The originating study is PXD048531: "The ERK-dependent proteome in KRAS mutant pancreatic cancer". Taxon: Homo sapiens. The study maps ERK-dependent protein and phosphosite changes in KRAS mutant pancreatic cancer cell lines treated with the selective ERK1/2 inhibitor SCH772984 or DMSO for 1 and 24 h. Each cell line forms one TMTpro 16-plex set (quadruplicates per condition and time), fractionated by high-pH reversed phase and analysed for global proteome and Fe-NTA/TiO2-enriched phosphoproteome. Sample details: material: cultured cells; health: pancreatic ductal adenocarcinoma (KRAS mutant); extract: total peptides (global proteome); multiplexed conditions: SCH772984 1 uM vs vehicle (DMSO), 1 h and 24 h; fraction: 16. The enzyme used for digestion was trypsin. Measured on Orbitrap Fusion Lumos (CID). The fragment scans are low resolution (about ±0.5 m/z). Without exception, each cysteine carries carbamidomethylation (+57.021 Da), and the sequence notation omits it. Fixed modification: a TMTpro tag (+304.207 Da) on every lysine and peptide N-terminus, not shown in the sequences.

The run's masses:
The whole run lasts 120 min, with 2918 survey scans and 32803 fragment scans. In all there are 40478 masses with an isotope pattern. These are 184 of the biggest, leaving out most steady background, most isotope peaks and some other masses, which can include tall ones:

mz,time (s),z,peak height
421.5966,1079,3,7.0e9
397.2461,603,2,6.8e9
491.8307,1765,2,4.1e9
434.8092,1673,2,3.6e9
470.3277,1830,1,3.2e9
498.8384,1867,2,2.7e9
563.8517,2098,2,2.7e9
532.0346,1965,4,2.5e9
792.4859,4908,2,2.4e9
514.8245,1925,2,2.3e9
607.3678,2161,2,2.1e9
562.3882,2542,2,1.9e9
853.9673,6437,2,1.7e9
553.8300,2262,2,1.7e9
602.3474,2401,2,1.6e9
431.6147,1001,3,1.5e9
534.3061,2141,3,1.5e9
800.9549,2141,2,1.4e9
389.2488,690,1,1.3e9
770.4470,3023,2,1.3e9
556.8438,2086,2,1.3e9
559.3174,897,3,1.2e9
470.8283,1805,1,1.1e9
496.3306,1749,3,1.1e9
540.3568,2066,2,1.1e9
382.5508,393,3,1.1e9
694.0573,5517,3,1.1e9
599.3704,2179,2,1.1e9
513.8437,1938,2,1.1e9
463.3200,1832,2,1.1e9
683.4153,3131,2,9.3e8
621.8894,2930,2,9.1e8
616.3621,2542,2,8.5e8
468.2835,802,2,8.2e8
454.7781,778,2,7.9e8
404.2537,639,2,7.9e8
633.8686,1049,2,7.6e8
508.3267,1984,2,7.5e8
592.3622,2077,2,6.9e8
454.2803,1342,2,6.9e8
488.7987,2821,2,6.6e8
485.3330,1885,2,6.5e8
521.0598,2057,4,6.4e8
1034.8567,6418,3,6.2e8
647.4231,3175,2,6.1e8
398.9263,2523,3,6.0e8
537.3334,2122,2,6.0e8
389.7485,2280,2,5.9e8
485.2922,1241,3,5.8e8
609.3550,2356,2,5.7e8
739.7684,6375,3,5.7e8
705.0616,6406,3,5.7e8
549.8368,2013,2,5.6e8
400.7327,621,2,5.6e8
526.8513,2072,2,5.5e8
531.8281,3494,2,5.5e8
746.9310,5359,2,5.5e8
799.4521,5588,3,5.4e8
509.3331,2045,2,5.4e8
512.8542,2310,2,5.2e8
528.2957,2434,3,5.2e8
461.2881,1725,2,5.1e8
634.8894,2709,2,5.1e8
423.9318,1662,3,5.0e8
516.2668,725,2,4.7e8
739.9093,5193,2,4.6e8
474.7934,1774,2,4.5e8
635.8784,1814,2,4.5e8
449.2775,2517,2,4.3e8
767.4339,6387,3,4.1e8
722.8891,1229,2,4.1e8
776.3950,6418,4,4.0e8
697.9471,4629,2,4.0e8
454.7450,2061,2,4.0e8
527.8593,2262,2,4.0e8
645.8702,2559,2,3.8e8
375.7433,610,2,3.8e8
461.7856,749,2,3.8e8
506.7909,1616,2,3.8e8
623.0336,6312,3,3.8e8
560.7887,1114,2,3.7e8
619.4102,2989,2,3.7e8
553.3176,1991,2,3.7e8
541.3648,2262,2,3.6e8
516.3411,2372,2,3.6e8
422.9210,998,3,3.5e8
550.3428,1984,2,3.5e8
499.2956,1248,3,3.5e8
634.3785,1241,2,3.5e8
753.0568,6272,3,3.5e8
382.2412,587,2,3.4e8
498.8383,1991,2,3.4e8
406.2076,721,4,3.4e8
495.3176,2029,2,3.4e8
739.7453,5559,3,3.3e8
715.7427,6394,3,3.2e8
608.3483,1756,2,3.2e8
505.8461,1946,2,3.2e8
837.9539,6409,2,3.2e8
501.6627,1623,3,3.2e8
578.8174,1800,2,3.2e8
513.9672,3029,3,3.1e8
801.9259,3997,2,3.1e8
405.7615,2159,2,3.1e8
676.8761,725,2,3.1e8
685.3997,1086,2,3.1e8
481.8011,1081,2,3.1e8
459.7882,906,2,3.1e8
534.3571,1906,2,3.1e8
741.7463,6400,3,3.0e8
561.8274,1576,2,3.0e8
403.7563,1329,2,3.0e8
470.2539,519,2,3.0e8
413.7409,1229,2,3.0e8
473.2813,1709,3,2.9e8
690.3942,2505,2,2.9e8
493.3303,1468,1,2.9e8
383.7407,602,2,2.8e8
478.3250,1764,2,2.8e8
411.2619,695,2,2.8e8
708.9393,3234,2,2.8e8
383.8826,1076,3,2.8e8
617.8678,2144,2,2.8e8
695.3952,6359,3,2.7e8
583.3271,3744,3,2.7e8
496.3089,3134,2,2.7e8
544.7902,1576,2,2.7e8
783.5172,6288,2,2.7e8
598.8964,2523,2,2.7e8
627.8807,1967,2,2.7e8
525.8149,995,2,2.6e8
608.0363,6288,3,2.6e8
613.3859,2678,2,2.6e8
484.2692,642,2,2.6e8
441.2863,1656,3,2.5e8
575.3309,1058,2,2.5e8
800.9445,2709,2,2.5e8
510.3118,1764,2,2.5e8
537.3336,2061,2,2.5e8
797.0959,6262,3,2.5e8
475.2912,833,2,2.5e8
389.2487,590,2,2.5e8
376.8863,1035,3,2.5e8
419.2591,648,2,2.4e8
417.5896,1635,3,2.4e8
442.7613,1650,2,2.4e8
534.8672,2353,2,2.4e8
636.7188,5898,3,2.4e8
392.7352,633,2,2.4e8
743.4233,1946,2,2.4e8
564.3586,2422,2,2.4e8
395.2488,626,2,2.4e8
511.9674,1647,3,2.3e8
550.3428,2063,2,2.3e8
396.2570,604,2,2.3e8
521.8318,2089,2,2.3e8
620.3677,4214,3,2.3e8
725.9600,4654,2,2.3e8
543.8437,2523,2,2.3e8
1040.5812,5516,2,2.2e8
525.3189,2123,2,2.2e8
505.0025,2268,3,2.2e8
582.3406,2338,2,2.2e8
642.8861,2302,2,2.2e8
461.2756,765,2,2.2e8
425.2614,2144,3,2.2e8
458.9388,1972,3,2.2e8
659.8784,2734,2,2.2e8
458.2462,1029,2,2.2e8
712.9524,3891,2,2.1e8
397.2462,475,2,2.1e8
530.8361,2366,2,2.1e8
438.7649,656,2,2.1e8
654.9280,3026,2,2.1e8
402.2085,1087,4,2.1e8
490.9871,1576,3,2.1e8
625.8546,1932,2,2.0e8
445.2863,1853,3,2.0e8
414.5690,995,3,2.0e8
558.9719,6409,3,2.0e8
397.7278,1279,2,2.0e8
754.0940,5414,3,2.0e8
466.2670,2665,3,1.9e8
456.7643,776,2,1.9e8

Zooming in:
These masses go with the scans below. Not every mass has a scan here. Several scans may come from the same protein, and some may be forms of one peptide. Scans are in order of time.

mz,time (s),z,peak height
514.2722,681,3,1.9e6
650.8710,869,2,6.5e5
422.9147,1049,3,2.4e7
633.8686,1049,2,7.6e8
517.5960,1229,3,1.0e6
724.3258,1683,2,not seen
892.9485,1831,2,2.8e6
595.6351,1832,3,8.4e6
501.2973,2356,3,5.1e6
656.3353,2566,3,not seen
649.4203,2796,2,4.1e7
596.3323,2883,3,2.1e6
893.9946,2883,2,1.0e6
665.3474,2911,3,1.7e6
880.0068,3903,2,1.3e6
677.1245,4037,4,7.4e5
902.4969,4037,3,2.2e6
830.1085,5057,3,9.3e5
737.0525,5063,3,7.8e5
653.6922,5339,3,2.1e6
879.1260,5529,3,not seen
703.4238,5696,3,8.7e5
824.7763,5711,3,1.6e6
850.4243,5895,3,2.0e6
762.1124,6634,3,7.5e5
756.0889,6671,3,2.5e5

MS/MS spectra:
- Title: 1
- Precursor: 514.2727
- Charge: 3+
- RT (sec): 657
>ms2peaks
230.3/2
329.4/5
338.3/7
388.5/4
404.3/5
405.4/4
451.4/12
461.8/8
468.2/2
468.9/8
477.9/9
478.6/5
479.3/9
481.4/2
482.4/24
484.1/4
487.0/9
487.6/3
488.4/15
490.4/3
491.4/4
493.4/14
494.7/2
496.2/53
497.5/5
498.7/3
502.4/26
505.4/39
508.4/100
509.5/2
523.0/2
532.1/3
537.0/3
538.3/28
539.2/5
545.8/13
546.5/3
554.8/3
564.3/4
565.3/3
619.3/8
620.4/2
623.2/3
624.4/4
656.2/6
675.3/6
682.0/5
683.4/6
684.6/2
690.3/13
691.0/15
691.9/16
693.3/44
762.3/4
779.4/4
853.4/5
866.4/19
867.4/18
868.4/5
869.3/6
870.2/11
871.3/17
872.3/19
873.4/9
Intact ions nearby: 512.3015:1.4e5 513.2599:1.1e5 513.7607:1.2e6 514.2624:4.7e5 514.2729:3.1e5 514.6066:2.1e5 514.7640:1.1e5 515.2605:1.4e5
Suggested sequence: ANECSHSK
Match probability: 99%
Competing matches: -
From: Dystonin (DST, Q03001)
What each peak is:
451.4,y1
538.3,y2
675.3,y3
461.8,y5 2+
490.4,b2
619.3,b3
779.4,b4
866.4,b5
502.4,b6 2+
545.8,b7 2+
493.4,b6-H2O 2+
508.4,p-H2O 3+
539.2,y2 isotope
620.4,b3 isotope

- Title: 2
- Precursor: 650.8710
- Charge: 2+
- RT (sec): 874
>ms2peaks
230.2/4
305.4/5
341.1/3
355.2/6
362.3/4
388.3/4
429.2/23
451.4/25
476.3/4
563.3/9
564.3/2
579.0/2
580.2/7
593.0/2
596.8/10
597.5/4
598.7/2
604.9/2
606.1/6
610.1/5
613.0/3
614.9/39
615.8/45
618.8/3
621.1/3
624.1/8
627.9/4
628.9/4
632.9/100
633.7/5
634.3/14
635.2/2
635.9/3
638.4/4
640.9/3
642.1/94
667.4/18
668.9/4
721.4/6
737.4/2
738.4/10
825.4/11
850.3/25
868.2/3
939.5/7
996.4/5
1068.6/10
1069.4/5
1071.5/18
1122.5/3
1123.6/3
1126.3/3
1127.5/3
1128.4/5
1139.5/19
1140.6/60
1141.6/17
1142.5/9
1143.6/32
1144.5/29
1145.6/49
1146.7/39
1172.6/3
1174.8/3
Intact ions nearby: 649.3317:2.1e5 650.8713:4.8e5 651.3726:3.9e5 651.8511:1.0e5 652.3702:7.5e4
Suggested sequence: GNSASEK
Match probability: 99%
Competing matches: -
From: NudC domain-containing protein 1 (NUDCD1, Q96RS6)
What each peak is:
451.4,y1
580.2,y2
667.4,y3
738.4,y4
825.4,y5
939.5,y6
362.3,b1
476.3,b2
563.3,b3
634.3,b4
850.3,b6
642.1,p-H2O 2+
564.3,b3 isotope
635.2,b4 isotope

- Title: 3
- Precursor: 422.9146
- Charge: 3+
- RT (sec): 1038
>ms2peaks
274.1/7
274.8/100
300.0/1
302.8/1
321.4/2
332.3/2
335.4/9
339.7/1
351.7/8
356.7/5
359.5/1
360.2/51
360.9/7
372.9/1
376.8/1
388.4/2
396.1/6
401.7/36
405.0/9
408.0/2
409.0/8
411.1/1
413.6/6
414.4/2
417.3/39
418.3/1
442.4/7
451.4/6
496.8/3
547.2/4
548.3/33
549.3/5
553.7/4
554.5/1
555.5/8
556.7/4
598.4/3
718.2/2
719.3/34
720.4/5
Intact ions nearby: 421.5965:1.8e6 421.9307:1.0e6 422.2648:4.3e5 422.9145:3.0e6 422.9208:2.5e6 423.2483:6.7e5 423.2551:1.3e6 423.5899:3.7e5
Suggested sequence: EGGGNPK
Match probability: 95%
Competing matches: -
From: Talin-2 (TLN2, Q9Y4G6)
What each peak is:
451.4,y1
409.0,b6 2+
274.8,y2 2+ or b3 2+
360.2,y4 2+ or b5 2+
548.3,y2 or b3
719.3,b5 or y4

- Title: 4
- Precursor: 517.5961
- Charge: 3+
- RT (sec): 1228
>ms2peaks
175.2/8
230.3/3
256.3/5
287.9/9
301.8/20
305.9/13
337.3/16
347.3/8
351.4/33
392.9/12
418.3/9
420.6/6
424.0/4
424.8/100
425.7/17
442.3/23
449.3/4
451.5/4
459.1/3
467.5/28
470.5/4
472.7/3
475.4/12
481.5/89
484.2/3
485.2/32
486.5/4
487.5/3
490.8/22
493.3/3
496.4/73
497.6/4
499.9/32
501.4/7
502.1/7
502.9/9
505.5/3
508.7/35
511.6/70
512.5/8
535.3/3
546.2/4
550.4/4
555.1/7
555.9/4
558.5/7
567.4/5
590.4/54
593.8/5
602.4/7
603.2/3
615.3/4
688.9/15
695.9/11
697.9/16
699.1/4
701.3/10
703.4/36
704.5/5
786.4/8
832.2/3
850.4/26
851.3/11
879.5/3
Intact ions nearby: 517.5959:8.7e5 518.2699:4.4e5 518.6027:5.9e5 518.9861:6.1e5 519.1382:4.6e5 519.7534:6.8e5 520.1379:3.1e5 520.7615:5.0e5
Suggested sequence: HCVM(ox)IATAGDR
Match probability: 99%
Competing matches: -
From: Chaperone Ric-8A (RIC8A, Q9NPQ8)
What each peak is:
175.2,y1
347.3,y3
418.3,y4
590.4,y6
703.4,y7
850.4,y8
475.4,y9 2+
442.3,b1
602.4,b2
301.8,b2 2+
701.3,b3
351.4,b3 2+
424.8,b4 2+
481.5,b5 2+
567.4,b7 2+
688.9,b10 2+
511.6,p-H2O 3+
603.2,b2 isotope
704.5,y7 isotope
851.3,y8 isotope

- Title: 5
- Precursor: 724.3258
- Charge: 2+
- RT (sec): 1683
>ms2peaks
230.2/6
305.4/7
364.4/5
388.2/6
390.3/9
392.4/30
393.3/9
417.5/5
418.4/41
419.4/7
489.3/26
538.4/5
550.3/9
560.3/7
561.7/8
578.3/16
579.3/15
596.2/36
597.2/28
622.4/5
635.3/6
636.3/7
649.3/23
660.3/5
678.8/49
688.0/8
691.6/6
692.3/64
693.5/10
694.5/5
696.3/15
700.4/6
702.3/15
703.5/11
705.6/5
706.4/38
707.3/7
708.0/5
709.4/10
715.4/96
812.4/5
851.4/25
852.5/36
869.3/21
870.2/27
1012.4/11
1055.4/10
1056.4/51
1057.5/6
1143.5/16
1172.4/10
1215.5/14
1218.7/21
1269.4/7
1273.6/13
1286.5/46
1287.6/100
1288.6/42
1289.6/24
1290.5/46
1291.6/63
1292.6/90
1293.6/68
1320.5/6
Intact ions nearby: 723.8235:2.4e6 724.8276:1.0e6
Suggested sequence: unknown

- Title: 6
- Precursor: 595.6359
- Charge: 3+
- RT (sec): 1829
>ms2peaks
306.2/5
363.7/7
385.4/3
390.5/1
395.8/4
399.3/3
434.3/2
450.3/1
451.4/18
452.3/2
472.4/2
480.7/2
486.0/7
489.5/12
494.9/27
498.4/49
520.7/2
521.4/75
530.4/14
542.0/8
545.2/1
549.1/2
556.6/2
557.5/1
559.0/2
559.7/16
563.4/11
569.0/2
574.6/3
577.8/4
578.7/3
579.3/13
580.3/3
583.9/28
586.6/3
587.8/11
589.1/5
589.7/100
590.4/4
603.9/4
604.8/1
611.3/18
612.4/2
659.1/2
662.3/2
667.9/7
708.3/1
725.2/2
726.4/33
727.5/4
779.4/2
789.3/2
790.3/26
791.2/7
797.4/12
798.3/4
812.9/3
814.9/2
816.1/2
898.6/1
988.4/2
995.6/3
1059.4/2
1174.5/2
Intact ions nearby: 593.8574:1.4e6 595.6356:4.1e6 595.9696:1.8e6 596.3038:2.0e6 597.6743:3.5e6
Suggested sequence: NCPNPTADCK
Match probability: 99%
Competing matches: -
From: CD59 glycoprotein (CD59, P13987)
What each peak is:
451.4,y1
611.3,y2
306.2,y2 2+
726.4,y3
363.7,y3 2+
797.4,y4
399.3,y4 2+
995.6,y6
498.4,y6 2+
603.9,y8 2+
579.3,b2
790.3,b4
988.4,b6
494.9,b6 2+
530.4,b7 2+
1174.5,b8
587.8,b8 2+
667.9,b9 2+
489.5,y6-H2O 2+
521.4,b7-H2O 2+
589.7,p-H2O 3+
452.3,y1 isotope
580.3,b2 isotope
612.4,y2 isotope
727.5,y3 isotope
791.2,b4 isotope
798.3,y4 isotope

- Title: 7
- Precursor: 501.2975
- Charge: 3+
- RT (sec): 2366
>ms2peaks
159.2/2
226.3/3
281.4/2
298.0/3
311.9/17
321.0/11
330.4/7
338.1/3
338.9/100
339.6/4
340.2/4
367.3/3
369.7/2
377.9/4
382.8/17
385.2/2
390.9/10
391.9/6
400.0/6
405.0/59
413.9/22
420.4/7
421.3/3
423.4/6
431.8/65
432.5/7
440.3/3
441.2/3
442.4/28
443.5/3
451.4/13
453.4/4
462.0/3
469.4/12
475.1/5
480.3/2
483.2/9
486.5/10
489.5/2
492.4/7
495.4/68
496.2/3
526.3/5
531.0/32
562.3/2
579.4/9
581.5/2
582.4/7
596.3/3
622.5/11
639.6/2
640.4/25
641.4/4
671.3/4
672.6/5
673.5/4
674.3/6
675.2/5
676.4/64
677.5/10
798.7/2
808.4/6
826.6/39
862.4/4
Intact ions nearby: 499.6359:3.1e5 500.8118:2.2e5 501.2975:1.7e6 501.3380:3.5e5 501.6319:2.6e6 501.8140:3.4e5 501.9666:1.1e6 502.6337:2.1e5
Suggested sequence: HPTWPQK
Match probability: 99%
Competing matches: -
From: Collagen alpha-1(XVIII) chain (COL18A1, P39060)
What each peak is:
451.4,y1
579.4,y2
676.4,y3
338.9,y3 2+
862.4,y4
431.8,y4 2+
531.0,y6 2+
442.4,b1
640.4,b3
321.0,b3 2+
826.6,b4
413.9,b4 2+
526.3,b6 2+
622.5,b3-H2O
311.9,b3-H2O 2+
405.0,b4-H2O 2+
495.4,p-H2O 3+
159.2,W immonium
443.5,b1 isotope
641.4,b3 isotope
677.5,y3 isotope

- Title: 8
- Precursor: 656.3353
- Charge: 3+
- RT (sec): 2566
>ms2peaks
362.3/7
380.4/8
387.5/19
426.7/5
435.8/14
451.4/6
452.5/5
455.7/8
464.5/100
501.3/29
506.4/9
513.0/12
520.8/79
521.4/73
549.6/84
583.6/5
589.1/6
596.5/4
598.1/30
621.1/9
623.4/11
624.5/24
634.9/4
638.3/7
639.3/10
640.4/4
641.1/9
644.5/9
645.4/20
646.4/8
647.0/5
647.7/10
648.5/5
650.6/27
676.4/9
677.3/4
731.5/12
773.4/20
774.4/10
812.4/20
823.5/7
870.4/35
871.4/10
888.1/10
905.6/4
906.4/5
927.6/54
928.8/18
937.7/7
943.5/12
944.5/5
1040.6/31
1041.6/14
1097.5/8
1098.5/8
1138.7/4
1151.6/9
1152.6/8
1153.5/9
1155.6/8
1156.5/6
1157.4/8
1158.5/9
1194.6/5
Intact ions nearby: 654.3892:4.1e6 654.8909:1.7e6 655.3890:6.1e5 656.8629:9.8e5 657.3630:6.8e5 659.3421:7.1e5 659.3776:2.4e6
Suggested sequence: GP(ox)P(ox)GPQGPP(ox)GPP(ox)GPSFR
Match probability: 65%
Competing matches: GPP(ox)GP(ox)QGPP(ox)GPP(ox)GPSFR (prob. 5%)
From: Collagen alpha-1(XVIII) chain (COL18A1, P39060), if the peptide is right
What each peak is (top candidate):
676.4,y6
773.4,y7
387.5,y7 2+
943.5,y9
1040.6,y10
520.8,y10 2+
1097.5,y11
549.6,y11 2+
362.3,b1
645.4,b4
870.4,b6
927.6,b7
464.5,b7 2+
513.0,b8 2+
1194.6,b10
598.1,b10 2+
731.5,b13 2+
823.5,b15 2+
812.4,y8-H2O
888.1,b16-H2O 2+
650.6,p-H2O 3+
677.3,y6 isotope
774.4,y7 isotope
871.4,b6 isotope
928.8,b7 isotope
944.5,y9 isotope
1041.6,y10 isotope

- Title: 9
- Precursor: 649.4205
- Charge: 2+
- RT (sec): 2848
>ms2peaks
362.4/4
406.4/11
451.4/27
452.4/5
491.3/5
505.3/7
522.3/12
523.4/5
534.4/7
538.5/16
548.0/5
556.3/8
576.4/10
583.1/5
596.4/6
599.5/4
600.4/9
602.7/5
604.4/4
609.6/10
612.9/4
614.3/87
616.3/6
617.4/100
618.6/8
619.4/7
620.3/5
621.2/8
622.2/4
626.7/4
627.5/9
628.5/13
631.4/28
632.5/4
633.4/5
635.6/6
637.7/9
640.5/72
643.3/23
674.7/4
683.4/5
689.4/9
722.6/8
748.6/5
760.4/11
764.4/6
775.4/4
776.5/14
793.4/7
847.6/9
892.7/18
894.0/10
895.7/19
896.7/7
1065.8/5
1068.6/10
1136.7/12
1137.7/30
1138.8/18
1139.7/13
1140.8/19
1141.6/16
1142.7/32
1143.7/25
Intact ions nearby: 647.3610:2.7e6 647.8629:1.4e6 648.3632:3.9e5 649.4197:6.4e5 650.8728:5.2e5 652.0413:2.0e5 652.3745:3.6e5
Suggested sequence: TVALSAK
Match probability: 99%
Competing matches: -
From: Probable E3 ubiquitin-protein ligase IRF2BPL (IRF2BPL, Q9H1B7)
What each peak is:
451.4,y1
522.3,y2
609.6,y3
722.6,y4
892.7,y6
406.4,b1
576.4,b3
689.4,b4
776.5,b5
847.6,b6
748.6,a5
640.5,p-H2O 2+
452.4,y1 isotope
523.4,y2 isotope

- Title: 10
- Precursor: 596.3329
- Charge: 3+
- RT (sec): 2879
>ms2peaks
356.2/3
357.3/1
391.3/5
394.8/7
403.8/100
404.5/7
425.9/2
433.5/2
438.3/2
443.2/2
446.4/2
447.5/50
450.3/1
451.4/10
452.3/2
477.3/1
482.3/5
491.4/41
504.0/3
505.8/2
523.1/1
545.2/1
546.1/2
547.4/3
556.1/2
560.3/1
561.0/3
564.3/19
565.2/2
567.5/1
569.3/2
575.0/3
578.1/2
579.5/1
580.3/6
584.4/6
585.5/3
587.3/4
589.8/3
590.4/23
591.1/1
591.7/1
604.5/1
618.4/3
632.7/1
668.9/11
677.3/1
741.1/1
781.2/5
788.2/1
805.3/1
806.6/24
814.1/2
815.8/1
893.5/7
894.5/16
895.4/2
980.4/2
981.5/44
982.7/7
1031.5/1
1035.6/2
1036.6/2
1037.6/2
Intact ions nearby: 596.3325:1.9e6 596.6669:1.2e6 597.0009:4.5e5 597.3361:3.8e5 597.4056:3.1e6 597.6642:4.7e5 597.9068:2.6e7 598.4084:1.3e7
Suggested sequence: QGQYLSPEEK
Match probability: 99%
Competing matches: -
From: Dystonin (DST, Q03001)
What each peak is:
451.4,y1
580.3,y2
806.6,y4
403.8,y4 2+
893.5,y5
447.5,y5 2+
504.0,y6 2+
618.4,b3
781.2,b4
894.5,b5
981.5,b6
491.4,b6 2+
482.3,b6-H2O 2+
668.9,b9 2+ or y9-H2O 2+
452.3,y1 isotope
895.4,b5 isotope
982.7,b6 isotope

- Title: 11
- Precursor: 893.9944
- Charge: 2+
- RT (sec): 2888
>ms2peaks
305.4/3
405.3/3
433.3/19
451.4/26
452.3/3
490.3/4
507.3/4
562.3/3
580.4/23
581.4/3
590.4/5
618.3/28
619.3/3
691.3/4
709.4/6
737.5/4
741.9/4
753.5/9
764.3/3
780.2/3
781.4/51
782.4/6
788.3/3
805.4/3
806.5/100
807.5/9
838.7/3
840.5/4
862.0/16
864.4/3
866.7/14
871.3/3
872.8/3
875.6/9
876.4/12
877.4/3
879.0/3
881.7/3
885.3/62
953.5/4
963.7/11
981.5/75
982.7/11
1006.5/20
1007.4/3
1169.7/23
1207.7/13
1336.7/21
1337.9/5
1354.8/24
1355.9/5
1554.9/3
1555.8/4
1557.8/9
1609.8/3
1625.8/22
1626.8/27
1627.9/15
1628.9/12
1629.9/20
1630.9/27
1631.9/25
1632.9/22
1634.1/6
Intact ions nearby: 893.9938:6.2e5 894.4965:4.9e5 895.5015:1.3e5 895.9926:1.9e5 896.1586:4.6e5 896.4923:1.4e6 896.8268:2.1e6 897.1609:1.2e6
The same neutral mass as scan 10, at another charge and at about the same time. Recurring here: that scan's b3, b4, b6, y1, y2 and y4.
Suggested sequence: QGQYLSPEEK
Match probability: 99%
Competing matches: -
From: Dystonin (DST, Q03001)
What each peak is:
451.4,y1
580.4,y2
709.4,y3
806.5,y4
1006.5,y6
1169.7,y7
1354.8,y9
433.3,b1
490.3,b2
618.3,b3
781.4,b4
981.5,b6
1207.7,b8
562.3,y2-H2O
691.3,y3-H2O
875.6,y5-H2O
764.3,b4-NH3
405.3,a1
590.4,a3
753.5,a4
953.5,a6
1336.7,b9 or y9-H2O
885.3,p-H2O 2+
452.3,y1 isotope
581.4,y2 isotope
619.3,b3 isotope
782.4,b4 isotope
807.5,y4 isotope
982.7,b6 isotope
1007.4,y6 isotope
1355.9,y9 isotope

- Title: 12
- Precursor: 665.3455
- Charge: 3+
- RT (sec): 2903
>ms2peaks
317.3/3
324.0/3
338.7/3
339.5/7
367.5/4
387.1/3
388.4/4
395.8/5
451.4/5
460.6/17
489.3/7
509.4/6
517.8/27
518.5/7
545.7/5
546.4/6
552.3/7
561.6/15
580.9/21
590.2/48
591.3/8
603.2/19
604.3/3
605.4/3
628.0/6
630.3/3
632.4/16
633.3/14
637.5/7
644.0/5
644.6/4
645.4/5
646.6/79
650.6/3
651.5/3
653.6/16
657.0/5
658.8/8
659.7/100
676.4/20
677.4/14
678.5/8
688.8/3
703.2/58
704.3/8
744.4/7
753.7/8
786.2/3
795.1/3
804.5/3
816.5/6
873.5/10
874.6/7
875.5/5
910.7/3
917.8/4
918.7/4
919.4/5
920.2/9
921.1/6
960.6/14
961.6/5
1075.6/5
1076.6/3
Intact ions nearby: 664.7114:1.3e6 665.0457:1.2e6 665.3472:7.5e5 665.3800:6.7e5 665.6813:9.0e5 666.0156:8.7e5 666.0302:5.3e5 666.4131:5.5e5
Suggested sequence: GFHSGEDSGLITTAAAR
Match probability: 99%
Competing matches: -
From: Dystonin (DST, Q03001)
What each peak is:
317.3,y3
388.4,y4
489.3,y5
590.2,y6
816.5,y8
873.5,y9
960.6,y10
1075.6,y11
603.2,y12 2+
509.4,b2
919.4,b6
460.6,b6 2+
517.8,b7 2+
561.6,b8 2+
646.6,b10 2+
753.7,b12 2+
910.7,b16 2+
580.9,b9-H2O 2+
703.2,b11 2+ or y7
659.7,p-H2O 3+
591.3,y6 isotope
961.6,y10 isotope
1076.6,y11 isotope

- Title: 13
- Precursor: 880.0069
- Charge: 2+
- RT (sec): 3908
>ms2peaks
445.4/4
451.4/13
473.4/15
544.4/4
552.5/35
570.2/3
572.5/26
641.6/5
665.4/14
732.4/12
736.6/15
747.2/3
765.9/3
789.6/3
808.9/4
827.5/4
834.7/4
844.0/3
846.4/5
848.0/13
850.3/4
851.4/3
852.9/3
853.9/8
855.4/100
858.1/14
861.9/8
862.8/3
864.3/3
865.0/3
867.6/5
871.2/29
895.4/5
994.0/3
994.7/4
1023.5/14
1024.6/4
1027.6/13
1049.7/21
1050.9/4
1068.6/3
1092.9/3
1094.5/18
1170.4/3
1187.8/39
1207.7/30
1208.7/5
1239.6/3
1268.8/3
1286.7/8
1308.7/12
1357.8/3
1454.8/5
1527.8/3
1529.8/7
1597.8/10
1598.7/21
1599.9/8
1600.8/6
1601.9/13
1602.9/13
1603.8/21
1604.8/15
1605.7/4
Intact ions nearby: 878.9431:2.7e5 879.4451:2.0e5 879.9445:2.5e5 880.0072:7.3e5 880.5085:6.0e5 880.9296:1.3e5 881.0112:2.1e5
Suggested sequence: PAVCYQAITK
Match probability: 99%
Competing matches: -
From: Cytokine-like nuclear factor N-PAC (GLYR1, Q49A26)
What each peak is:
451.4,y1
552.5,y2
665.4,y3
736.6,y4
1027.6,y6
1187.8,y7
1286.7,y8
1357.8,y9
473.4,b2
572.5,b3
732.4,b4
895.4,b5
1023.5,b6
1094.5,b7
1207.7,b8
1308.7,b9
1268.8,y8-H2O
445.4,a2
544.4,a3
867.6,a5
871.2,p-H2O 2+
1024.6,b6 isotope
1208.7,b8 isotope

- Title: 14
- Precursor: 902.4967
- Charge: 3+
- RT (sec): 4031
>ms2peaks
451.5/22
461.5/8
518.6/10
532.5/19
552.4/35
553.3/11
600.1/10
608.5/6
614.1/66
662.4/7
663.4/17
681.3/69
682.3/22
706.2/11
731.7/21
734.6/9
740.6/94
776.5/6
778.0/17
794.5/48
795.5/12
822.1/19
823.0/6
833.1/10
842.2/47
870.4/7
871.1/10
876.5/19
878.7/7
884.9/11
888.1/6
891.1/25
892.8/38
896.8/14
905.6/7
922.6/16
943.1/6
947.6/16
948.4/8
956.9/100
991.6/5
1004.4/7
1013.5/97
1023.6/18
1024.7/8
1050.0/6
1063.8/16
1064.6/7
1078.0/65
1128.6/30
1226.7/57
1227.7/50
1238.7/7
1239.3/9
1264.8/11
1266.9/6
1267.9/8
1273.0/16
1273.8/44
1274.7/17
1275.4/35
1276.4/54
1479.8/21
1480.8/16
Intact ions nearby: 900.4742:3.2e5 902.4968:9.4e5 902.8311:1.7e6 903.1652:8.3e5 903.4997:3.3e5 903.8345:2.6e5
Suggested sequence: RFPASSLYPSGSQTQIETK
Match probability: 99%
Competing matches: -
From: Dystonin (DST, Q03001)
What each peak is:
552.4,y2
681.3,y3
794.5,y4
922.6,y5
1023.6,y6
1238.7,y8
1479.8,y11
740.6,y11 2+
822.1,y12 2+
878.7,y13 2+
461.5,b1
608.5,b2
1063.8,b7
532.5,b7 2+
1226.7,b8
614.1,b8 2+
662.4,b9 2+
706.2,b10 2+
734.6,b11 2+
778.0,b12 2+
842.2,b13 2+
892.8,b14 2+
956.9,b15 2+
1013.5,b16 2+
1078.0,b17 2+
1128.6,b18 2+
663.4,y3-H2O
905.6,y5-NH3
833.1,b13-H2O 2+
947.6,b15-H2O 2+
896.8,p-H2O 3+
553.3,y2 isotope
682.3,y3 isotope
795.5,y4 isotope
1024.7,y6 isotope
1064.6,b7 isotope
1227.7,b8 isotope
1480.8,y11 isotope

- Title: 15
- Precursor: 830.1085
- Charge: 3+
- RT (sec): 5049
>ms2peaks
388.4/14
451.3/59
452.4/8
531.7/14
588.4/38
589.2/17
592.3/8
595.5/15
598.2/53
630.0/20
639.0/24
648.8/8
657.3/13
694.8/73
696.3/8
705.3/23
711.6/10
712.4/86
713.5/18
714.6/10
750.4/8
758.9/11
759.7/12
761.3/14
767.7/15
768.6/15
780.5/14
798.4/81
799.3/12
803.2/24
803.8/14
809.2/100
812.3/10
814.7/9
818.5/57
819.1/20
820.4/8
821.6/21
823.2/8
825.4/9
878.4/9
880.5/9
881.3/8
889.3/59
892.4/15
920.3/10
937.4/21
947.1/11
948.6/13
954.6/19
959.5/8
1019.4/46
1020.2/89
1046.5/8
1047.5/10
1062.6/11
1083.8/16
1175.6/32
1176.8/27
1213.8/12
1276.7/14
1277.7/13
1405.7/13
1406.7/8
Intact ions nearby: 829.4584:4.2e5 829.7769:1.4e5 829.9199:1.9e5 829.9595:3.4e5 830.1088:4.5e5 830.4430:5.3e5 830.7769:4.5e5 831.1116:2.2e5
Suggested sequence: SSLLDQNLTEEEINM(ox)K
Match probability: 99%
Competing matches: -
From: Dystonin (DST, Q03001)
What each peak is:
451.3,y1
598.2,y2
712.4,y3
825.4,y4
954.6,y5
1083.8,y6
657.3,y8 2+
892.4,y12 2+
592.3,b3
820.4,b5
948.6,b6
1062.6,b7
1175.6,b8
588.4,b8 2+
1276.7,b9
639.0,b9 2+
1405.7,b10
889.3,b13 2+
1019.4,b15 2+
630.0,b9-H2O 2+
758.9,b11-H2O 2+
823.2,b12-H2O 2+
452.4,y1 isotope
713.5,y3 isotope
1176.8,b8 isotope
1277.7,b9 isotope
1406.7,b10 isotope

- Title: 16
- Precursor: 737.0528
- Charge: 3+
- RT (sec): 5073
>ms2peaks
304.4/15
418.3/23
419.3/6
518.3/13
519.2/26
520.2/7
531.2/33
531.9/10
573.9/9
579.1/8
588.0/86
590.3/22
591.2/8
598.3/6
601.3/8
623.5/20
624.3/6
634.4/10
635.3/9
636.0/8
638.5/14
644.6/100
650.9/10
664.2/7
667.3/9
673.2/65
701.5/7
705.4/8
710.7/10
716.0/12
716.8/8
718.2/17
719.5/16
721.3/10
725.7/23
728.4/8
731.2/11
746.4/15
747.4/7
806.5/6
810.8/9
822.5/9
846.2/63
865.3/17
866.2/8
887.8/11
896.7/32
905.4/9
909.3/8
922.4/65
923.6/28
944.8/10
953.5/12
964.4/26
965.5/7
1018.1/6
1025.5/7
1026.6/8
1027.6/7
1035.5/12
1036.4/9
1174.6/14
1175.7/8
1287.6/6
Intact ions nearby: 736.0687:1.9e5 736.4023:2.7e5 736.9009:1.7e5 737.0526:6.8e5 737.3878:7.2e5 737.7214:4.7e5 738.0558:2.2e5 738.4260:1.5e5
Suggested sequence: SLETNDPILGFQATNER
Match probability: 99%
Competing matches: -
From: NudC domain-containing protein 1 (NUDCD1, Q96RS6)
What each peak is:
418.3,y3
519.2,y4
590.3,y5
718.2,y6
865.3,y7
922.4,y8
1035.5,y9
518.3,y9 2+
623.5,y11 2+
634.4,b3
964.4,b6
531.2,b7 2+
1174.6,b8
588.0,b8 2+
1287.6,b9
644.6,b9 2+
673.2,b10 2+
746.4,b11 2+
846.2,b13 2+
896.7,b14 2+
953.5,b15 2+
1018.1,b16 2+
905.4,y8-NH3
731.2,p-H2O 3+
419.3,y3 isotope
520.2,y4 isotope
591.2,y5 isotope
866.2,y7 isotope
923.6,y8 isotope
965.5,b6 isotope
1036.4,y9 isotope
1175.7,b8 isotope

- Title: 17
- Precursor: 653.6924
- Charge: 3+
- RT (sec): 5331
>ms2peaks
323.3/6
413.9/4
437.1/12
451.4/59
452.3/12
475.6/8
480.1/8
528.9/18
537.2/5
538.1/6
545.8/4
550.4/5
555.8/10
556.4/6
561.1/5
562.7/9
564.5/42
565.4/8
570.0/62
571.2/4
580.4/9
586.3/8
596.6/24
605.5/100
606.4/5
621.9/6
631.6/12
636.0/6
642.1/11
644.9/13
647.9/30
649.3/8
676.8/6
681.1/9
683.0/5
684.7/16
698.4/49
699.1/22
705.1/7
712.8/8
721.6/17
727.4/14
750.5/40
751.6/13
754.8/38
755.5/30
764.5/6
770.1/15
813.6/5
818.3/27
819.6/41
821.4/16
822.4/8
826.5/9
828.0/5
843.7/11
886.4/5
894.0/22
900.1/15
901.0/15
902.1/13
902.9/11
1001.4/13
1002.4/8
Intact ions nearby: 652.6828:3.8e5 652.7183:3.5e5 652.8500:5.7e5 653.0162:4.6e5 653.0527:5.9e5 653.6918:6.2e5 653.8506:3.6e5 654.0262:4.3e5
Suggested sequence: FFGTEDHAWIK
Match probability: 99%
Competing matches: -
From: Cytokine-like nuclear factor N-PAC (GLYR1, Q49A26)
What each peak is:
451.4,y1
564.5,y2
750.5,y3
821.4,y4
537.2,y6 2+
681.1,y9 2+
886.4,b5
1001.4,b6
570.0,b7 2+
605.5,b8 2+
698.4,b9 2+
596.6,b8-H2O 2+
754.8,b10 2+ or y10 2+
647.9,p-H2O 3+
565.4,y2 isotope
751.6,y3 isotope
822.4,y4 isotope
1002.4,b6 isotope

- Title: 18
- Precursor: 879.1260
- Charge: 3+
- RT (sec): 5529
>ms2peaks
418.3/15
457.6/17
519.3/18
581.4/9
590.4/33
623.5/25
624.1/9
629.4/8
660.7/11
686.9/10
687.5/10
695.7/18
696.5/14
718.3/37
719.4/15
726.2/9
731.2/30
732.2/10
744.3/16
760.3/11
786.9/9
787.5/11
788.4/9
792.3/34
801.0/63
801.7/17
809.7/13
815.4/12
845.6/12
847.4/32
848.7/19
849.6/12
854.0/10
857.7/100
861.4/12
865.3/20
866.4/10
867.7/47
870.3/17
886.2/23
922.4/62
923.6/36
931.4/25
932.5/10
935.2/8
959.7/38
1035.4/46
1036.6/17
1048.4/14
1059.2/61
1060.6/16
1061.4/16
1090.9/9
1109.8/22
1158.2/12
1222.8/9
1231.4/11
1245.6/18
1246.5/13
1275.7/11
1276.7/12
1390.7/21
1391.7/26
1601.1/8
Relative to scan 16, the neutral mass is about 426.22 Da heavier. Recurring here: that scan's y4, y5, y6, y7, y8, y9 and y11 2+. Shifted by that mass, divided by the ion's charge: that scan's b3 to 1060.6 (b7 here), b6 to 1390.7 (b10 here), b7 2+ to 744.3 (b11 2+ here), b8 2+ to 801.0 (b12 2+ here), b9 2+ to 857.7 (b13 2+ here).
Suggested sequence: QQVASLETNDPILGFQATNER
Match probability: 99%
Competing matches: -
From: NudC domain-containing protein 1 (NUDCD1, Q96RS6)
What each peak is:
519.3,y4
590.4,y5
718.3,y6
865.3,y7
922.4,y8
1035.4,y9
1245.6,y11
623.5,y11 2+
931.4,b6
1060.6,b7
1275.7,b9
1390.7,b10
695.7,b10 2+
744.3,b11 2+
801.0,b12 2+
857.7,b13 2+
886.2,b14 2+
959.7,b15 2+
1059.2,b17 2+
1109.8,b18 2+
686.9,b10-H2O 2+
719.4,y6 isotope
866.4,y7 isotope
923.6,y8 isotope
932.5,b6 isotope
1036.6,y9 isotope
1246.5,y11 isotope

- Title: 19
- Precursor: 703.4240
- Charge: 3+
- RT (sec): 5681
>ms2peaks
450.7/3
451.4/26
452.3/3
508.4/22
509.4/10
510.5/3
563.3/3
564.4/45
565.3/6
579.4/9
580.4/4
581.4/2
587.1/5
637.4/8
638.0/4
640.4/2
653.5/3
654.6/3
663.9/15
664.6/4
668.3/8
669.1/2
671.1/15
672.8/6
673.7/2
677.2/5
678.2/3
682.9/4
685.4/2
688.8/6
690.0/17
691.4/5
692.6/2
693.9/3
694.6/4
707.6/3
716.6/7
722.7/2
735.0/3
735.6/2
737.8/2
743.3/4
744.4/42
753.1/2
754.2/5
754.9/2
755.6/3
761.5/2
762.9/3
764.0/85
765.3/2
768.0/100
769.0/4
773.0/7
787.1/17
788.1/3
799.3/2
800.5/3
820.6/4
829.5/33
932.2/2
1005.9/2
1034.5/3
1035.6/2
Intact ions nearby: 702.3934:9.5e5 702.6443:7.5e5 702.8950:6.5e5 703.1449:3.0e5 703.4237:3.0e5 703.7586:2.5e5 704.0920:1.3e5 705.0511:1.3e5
Suggested sequence: QLGIIDNNTASILK
Match probability: 90%
Competing matches: -
From: Dystonin (DST, Q03001)
What each peak is:
451.4,y1
564.4,y2
637.4,b9 2+
663.9,b10-H2O 2+
764.0,b12-H2O 2+
829.5,b5 or b13 2+
452.3,y1 isotope
565.3,y2 isotope

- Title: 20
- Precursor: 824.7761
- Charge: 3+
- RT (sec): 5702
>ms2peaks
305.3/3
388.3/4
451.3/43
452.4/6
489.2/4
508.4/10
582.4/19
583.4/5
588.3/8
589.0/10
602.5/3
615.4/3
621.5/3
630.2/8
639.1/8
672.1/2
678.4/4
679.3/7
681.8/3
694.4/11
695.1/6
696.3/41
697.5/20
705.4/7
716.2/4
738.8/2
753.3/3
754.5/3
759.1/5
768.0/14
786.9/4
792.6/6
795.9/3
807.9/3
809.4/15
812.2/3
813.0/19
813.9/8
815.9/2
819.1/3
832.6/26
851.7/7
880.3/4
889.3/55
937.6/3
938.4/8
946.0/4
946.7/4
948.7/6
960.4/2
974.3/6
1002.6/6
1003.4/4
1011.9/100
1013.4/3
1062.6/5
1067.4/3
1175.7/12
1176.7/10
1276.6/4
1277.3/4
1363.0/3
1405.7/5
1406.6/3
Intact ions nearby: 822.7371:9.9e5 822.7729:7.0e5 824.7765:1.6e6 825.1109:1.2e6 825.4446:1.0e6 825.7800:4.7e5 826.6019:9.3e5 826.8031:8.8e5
Against scan 15, this peptide measures about 16.00 Da lighter. Recurring here: that scan's b7, b8, b8 2+, b9, b9 2+, b10, b13 2+ and y1. Moved by the same mass, divided by the ion's charge: scan 15's b15 2+ to 1011.9, y2 to 582.4, y3 to 696.3, y4 to 809.4, y5 to 938.4.
Suggested sequence: SSLLDQNLTEEEINMK
Match probability: 99%
Competing matches: -
From: Dystonin (DST, Q03001)
What each peak is:
451.3,y1
582.4,y2
696.3,y3
809.4,y4
938.4,y5
705.4,b4
1062.6,b7
1175.7,b8
588.3,b8 2+
1276.6,b9
639.1,b9 2+
1405.7,b10
768.0,b11 2+
832.6,b12 2+
889.3,b13 2+
946.0,b14 2+
1011.9,b15 2+
678.4,y3-H2O
694.4,b10-H2O 2+
452.4,y1 isotope
583.4,y2 isotope
1176.7,b8 isotope
1406.6,b10 isotope

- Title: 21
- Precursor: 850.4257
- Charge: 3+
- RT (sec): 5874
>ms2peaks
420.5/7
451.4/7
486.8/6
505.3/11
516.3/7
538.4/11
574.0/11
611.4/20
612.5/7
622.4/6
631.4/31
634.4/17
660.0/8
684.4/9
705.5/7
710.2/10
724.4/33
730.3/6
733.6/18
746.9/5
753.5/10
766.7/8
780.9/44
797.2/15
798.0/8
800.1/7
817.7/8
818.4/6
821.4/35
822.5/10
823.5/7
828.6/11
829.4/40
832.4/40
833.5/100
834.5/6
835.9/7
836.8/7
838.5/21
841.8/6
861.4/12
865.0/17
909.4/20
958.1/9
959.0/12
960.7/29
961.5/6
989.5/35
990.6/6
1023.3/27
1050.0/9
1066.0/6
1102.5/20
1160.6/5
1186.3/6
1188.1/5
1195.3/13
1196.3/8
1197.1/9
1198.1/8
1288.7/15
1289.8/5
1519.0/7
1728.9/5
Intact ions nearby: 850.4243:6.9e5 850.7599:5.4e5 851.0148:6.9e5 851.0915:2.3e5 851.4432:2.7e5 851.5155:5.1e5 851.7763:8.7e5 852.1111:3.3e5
Suggested sequence: DTYHPLDDWIQQVETTQR
Match probability: 99%
Competing matches: -
From: Dystonin (DST, Q03001)
What each peak is:
505.3,y4
634.4,y5
733.6,y6
861.4,y7
989.5,y8
1102.5,y9
1288.7,y10
1519.0,y12
1728.9,y14
865.0,y14 2+
1066.0,y17 2+
420.5,b1
684.4,b3
821.4,b4
516.3,b6 2+
574.0,b7 2+
631.4,b8 2+
724.4,b9 2+
780.9,b10 2+
909.4,b12 2+
1023.3,b14 2+
1188.1,b17 2+
835.9,b11-H2O 2+
822.5,b4 isotope
990.6,y8 isotope
1289.8,y10 isotope

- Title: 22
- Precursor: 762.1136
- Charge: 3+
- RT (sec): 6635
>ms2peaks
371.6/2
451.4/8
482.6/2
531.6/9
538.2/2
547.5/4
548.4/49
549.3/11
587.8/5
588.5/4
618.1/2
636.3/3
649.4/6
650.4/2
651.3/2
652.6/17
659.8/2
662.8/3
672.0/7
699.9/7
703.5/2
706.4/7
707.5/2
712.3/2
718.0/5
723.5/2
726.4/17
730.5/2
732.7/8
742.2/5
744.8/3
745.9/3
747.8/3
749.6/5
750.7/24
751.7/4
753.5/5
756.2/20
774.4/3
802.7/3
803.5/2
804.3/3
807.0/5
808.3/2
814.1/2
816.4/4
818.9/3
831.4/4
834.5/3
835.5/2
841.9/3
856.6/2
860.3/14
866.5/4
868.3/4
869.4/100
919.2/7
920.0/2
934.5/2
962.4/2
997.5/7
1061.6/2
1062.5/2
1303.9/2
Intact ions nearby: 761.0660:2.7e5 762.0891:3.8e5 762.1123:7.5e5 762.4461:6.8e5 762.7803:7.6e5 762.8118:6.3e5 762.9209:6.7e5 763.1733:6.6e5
Suggested sequence: VAMLTQILEFGQTPK
Match probability: 98%
Competing matches: -
From: Protein FAN (NSMAF, Q92636)
What each peak is:
451.4,y1
548.4,y2
649.4,y3
834.5,y5
1061.6,b7
531.6,b7 2+
587.8,b8 2+
1303.9,b9
652.6,b9 2+
869.4,b13 2+
816.4,y5-H2O
860.3,b13-H2O 2+
756.2,p-H2O 3+
549.3,y2 isotope
650.4,y3 isotope
835.5,y5 isotope
1062.5,b7 isotope

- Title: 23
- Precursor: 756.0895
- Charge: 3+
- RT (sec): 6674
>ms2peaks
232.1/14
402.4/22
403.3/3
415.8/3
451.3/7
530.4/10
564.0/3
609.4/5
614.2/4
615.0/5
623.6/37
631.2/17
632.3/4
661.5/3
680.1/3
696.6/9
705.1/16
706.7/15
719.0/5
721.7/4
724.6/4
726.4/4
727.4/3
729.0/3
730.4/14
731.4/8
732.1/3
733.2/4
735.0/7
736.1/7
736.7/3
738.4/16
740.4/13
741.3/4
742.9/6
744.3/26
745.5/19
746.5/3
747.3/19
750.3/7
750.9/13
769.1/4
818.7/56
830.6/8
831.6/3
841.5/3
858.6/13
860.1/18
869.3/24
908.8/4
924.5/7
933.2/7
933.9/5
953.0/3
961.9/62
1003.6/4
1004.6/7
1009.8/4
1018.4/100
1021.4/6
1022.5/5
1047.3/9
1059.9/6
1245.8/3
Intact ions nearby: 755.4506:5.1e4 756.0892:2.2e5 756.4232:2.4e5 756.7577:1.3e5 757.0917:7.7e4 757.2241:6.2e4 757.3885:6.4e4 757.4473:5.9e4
Suggested sequence: VLTLVDNWYQVTQGIGR
Match probability: 99%
Competing matches: -
From: Apolipoprotein L2 (APOL2, Q9BQE5)
What each peak is:
232.1,y2
402.4,y4
530.4,y5
631.2,y6
730.4,y7
858.6,y8
661.5,y11 2+
719.0,y12 2+
830.6,b5
1245.8,b8
623.6,b8 2+
705.1,b9 2+
818.7,b11 2+
869.3,b12 2+
933.2,b13 2+
961.9,b14 2+
1018.4,b15 2+
1003.6,y9-H2O
860.1,b12-H2O 2+
403.3,y4 isotope
632.3,y6 isotope
831.6,b5 isotope

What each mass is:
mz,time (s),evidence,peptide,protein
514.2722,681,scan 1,ANECSHSK,DST
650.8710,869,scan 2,GNSASEK,NUDCD1
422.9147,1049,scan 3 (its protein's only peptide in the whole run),EGGGNPK,TLN2 (rests on one peptide)
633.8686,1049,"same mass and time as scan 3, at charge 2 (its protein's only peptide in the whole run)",EGGGNPK,TLN2 (rests on one peptide)
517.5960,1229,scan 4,HCVM(ox)IATAGDR,RIC8A
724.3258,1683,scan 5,unknown,-
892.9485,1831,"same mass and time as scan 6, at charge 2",NCPNPTADCK,CD59
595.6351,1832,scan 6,NCPNPTADCK,CD59
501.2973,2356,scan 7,HPTWPQK,COL18A1
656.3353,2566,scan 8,GP(ox)P(ox)GPQGPP(ox)GPP(ox)GPSFR (uncertain),"COL18A1, if the peptide is right"
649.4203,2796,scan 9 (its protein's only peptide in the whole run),TVALSAK,IRF2BPL (rests on one peptide)
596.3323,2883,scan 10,QGQYLSPEEK,DST
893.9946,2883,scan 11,QGQYLSPEEK,DST
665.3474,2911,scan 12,GFHSGEDSGLITTAAAR,DST
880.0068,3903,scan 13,PAVCYQAITK,GLYR1
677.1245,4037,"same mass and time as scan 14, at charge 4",RFPASSLYPSGSQTQIETK,DST
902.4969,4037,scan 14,RFPASSLYPSGSQTQIETK,DST
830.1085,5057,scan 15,SSLLDQNLTEEEINM(ox)K,DST
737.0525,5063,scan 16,SLETNDPILGFQATNER,NUDCD1
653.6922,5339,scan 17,FFGTEDHAWIK,GLYR1
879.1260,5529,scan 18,QQVASLETNDPILGFQATNER,NUDCD1
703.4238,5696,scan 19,QLGIIDNNTASILK,DST
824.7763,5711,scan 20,SSLLDQNLTEEEINMK,DST
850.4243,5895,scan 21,DTYHPLDDWIQQVETTQR,DST
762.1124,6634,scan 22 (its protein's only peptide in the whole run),VAMLTQILEFGQTPK,NSMAF (rests on one peptide)
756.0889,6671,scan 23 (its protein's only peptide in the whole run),VLTLVDNWYQVTQGIGR,APOL2 (rests on one peptide)

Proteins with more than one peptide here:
- Scans 1, 10, 11, 12, 14, 15, 19, 20 and 21: 7 peptides of Dystonin (DST, Q03001). These scans cover residues 591-606, 1297-1314, 1915-1928, 2170-2177, 3881-3890, 7123-7141 and 7461-7477 of its 7570 residues.
- Scans 2, 16 and 18: 3 peptides of NudC domain-containing protein 1 (NUDCD1, Q96RS6). These scans cover residues 145-151 and 545-565 of its 583 residues.
- Scans 13 and 17: 2 peptides of Cytokine-like nuclear factor N-PAC (GLYR1, Q49A26). These scans cover residues 46-56 and 228-237 of its 553 residues.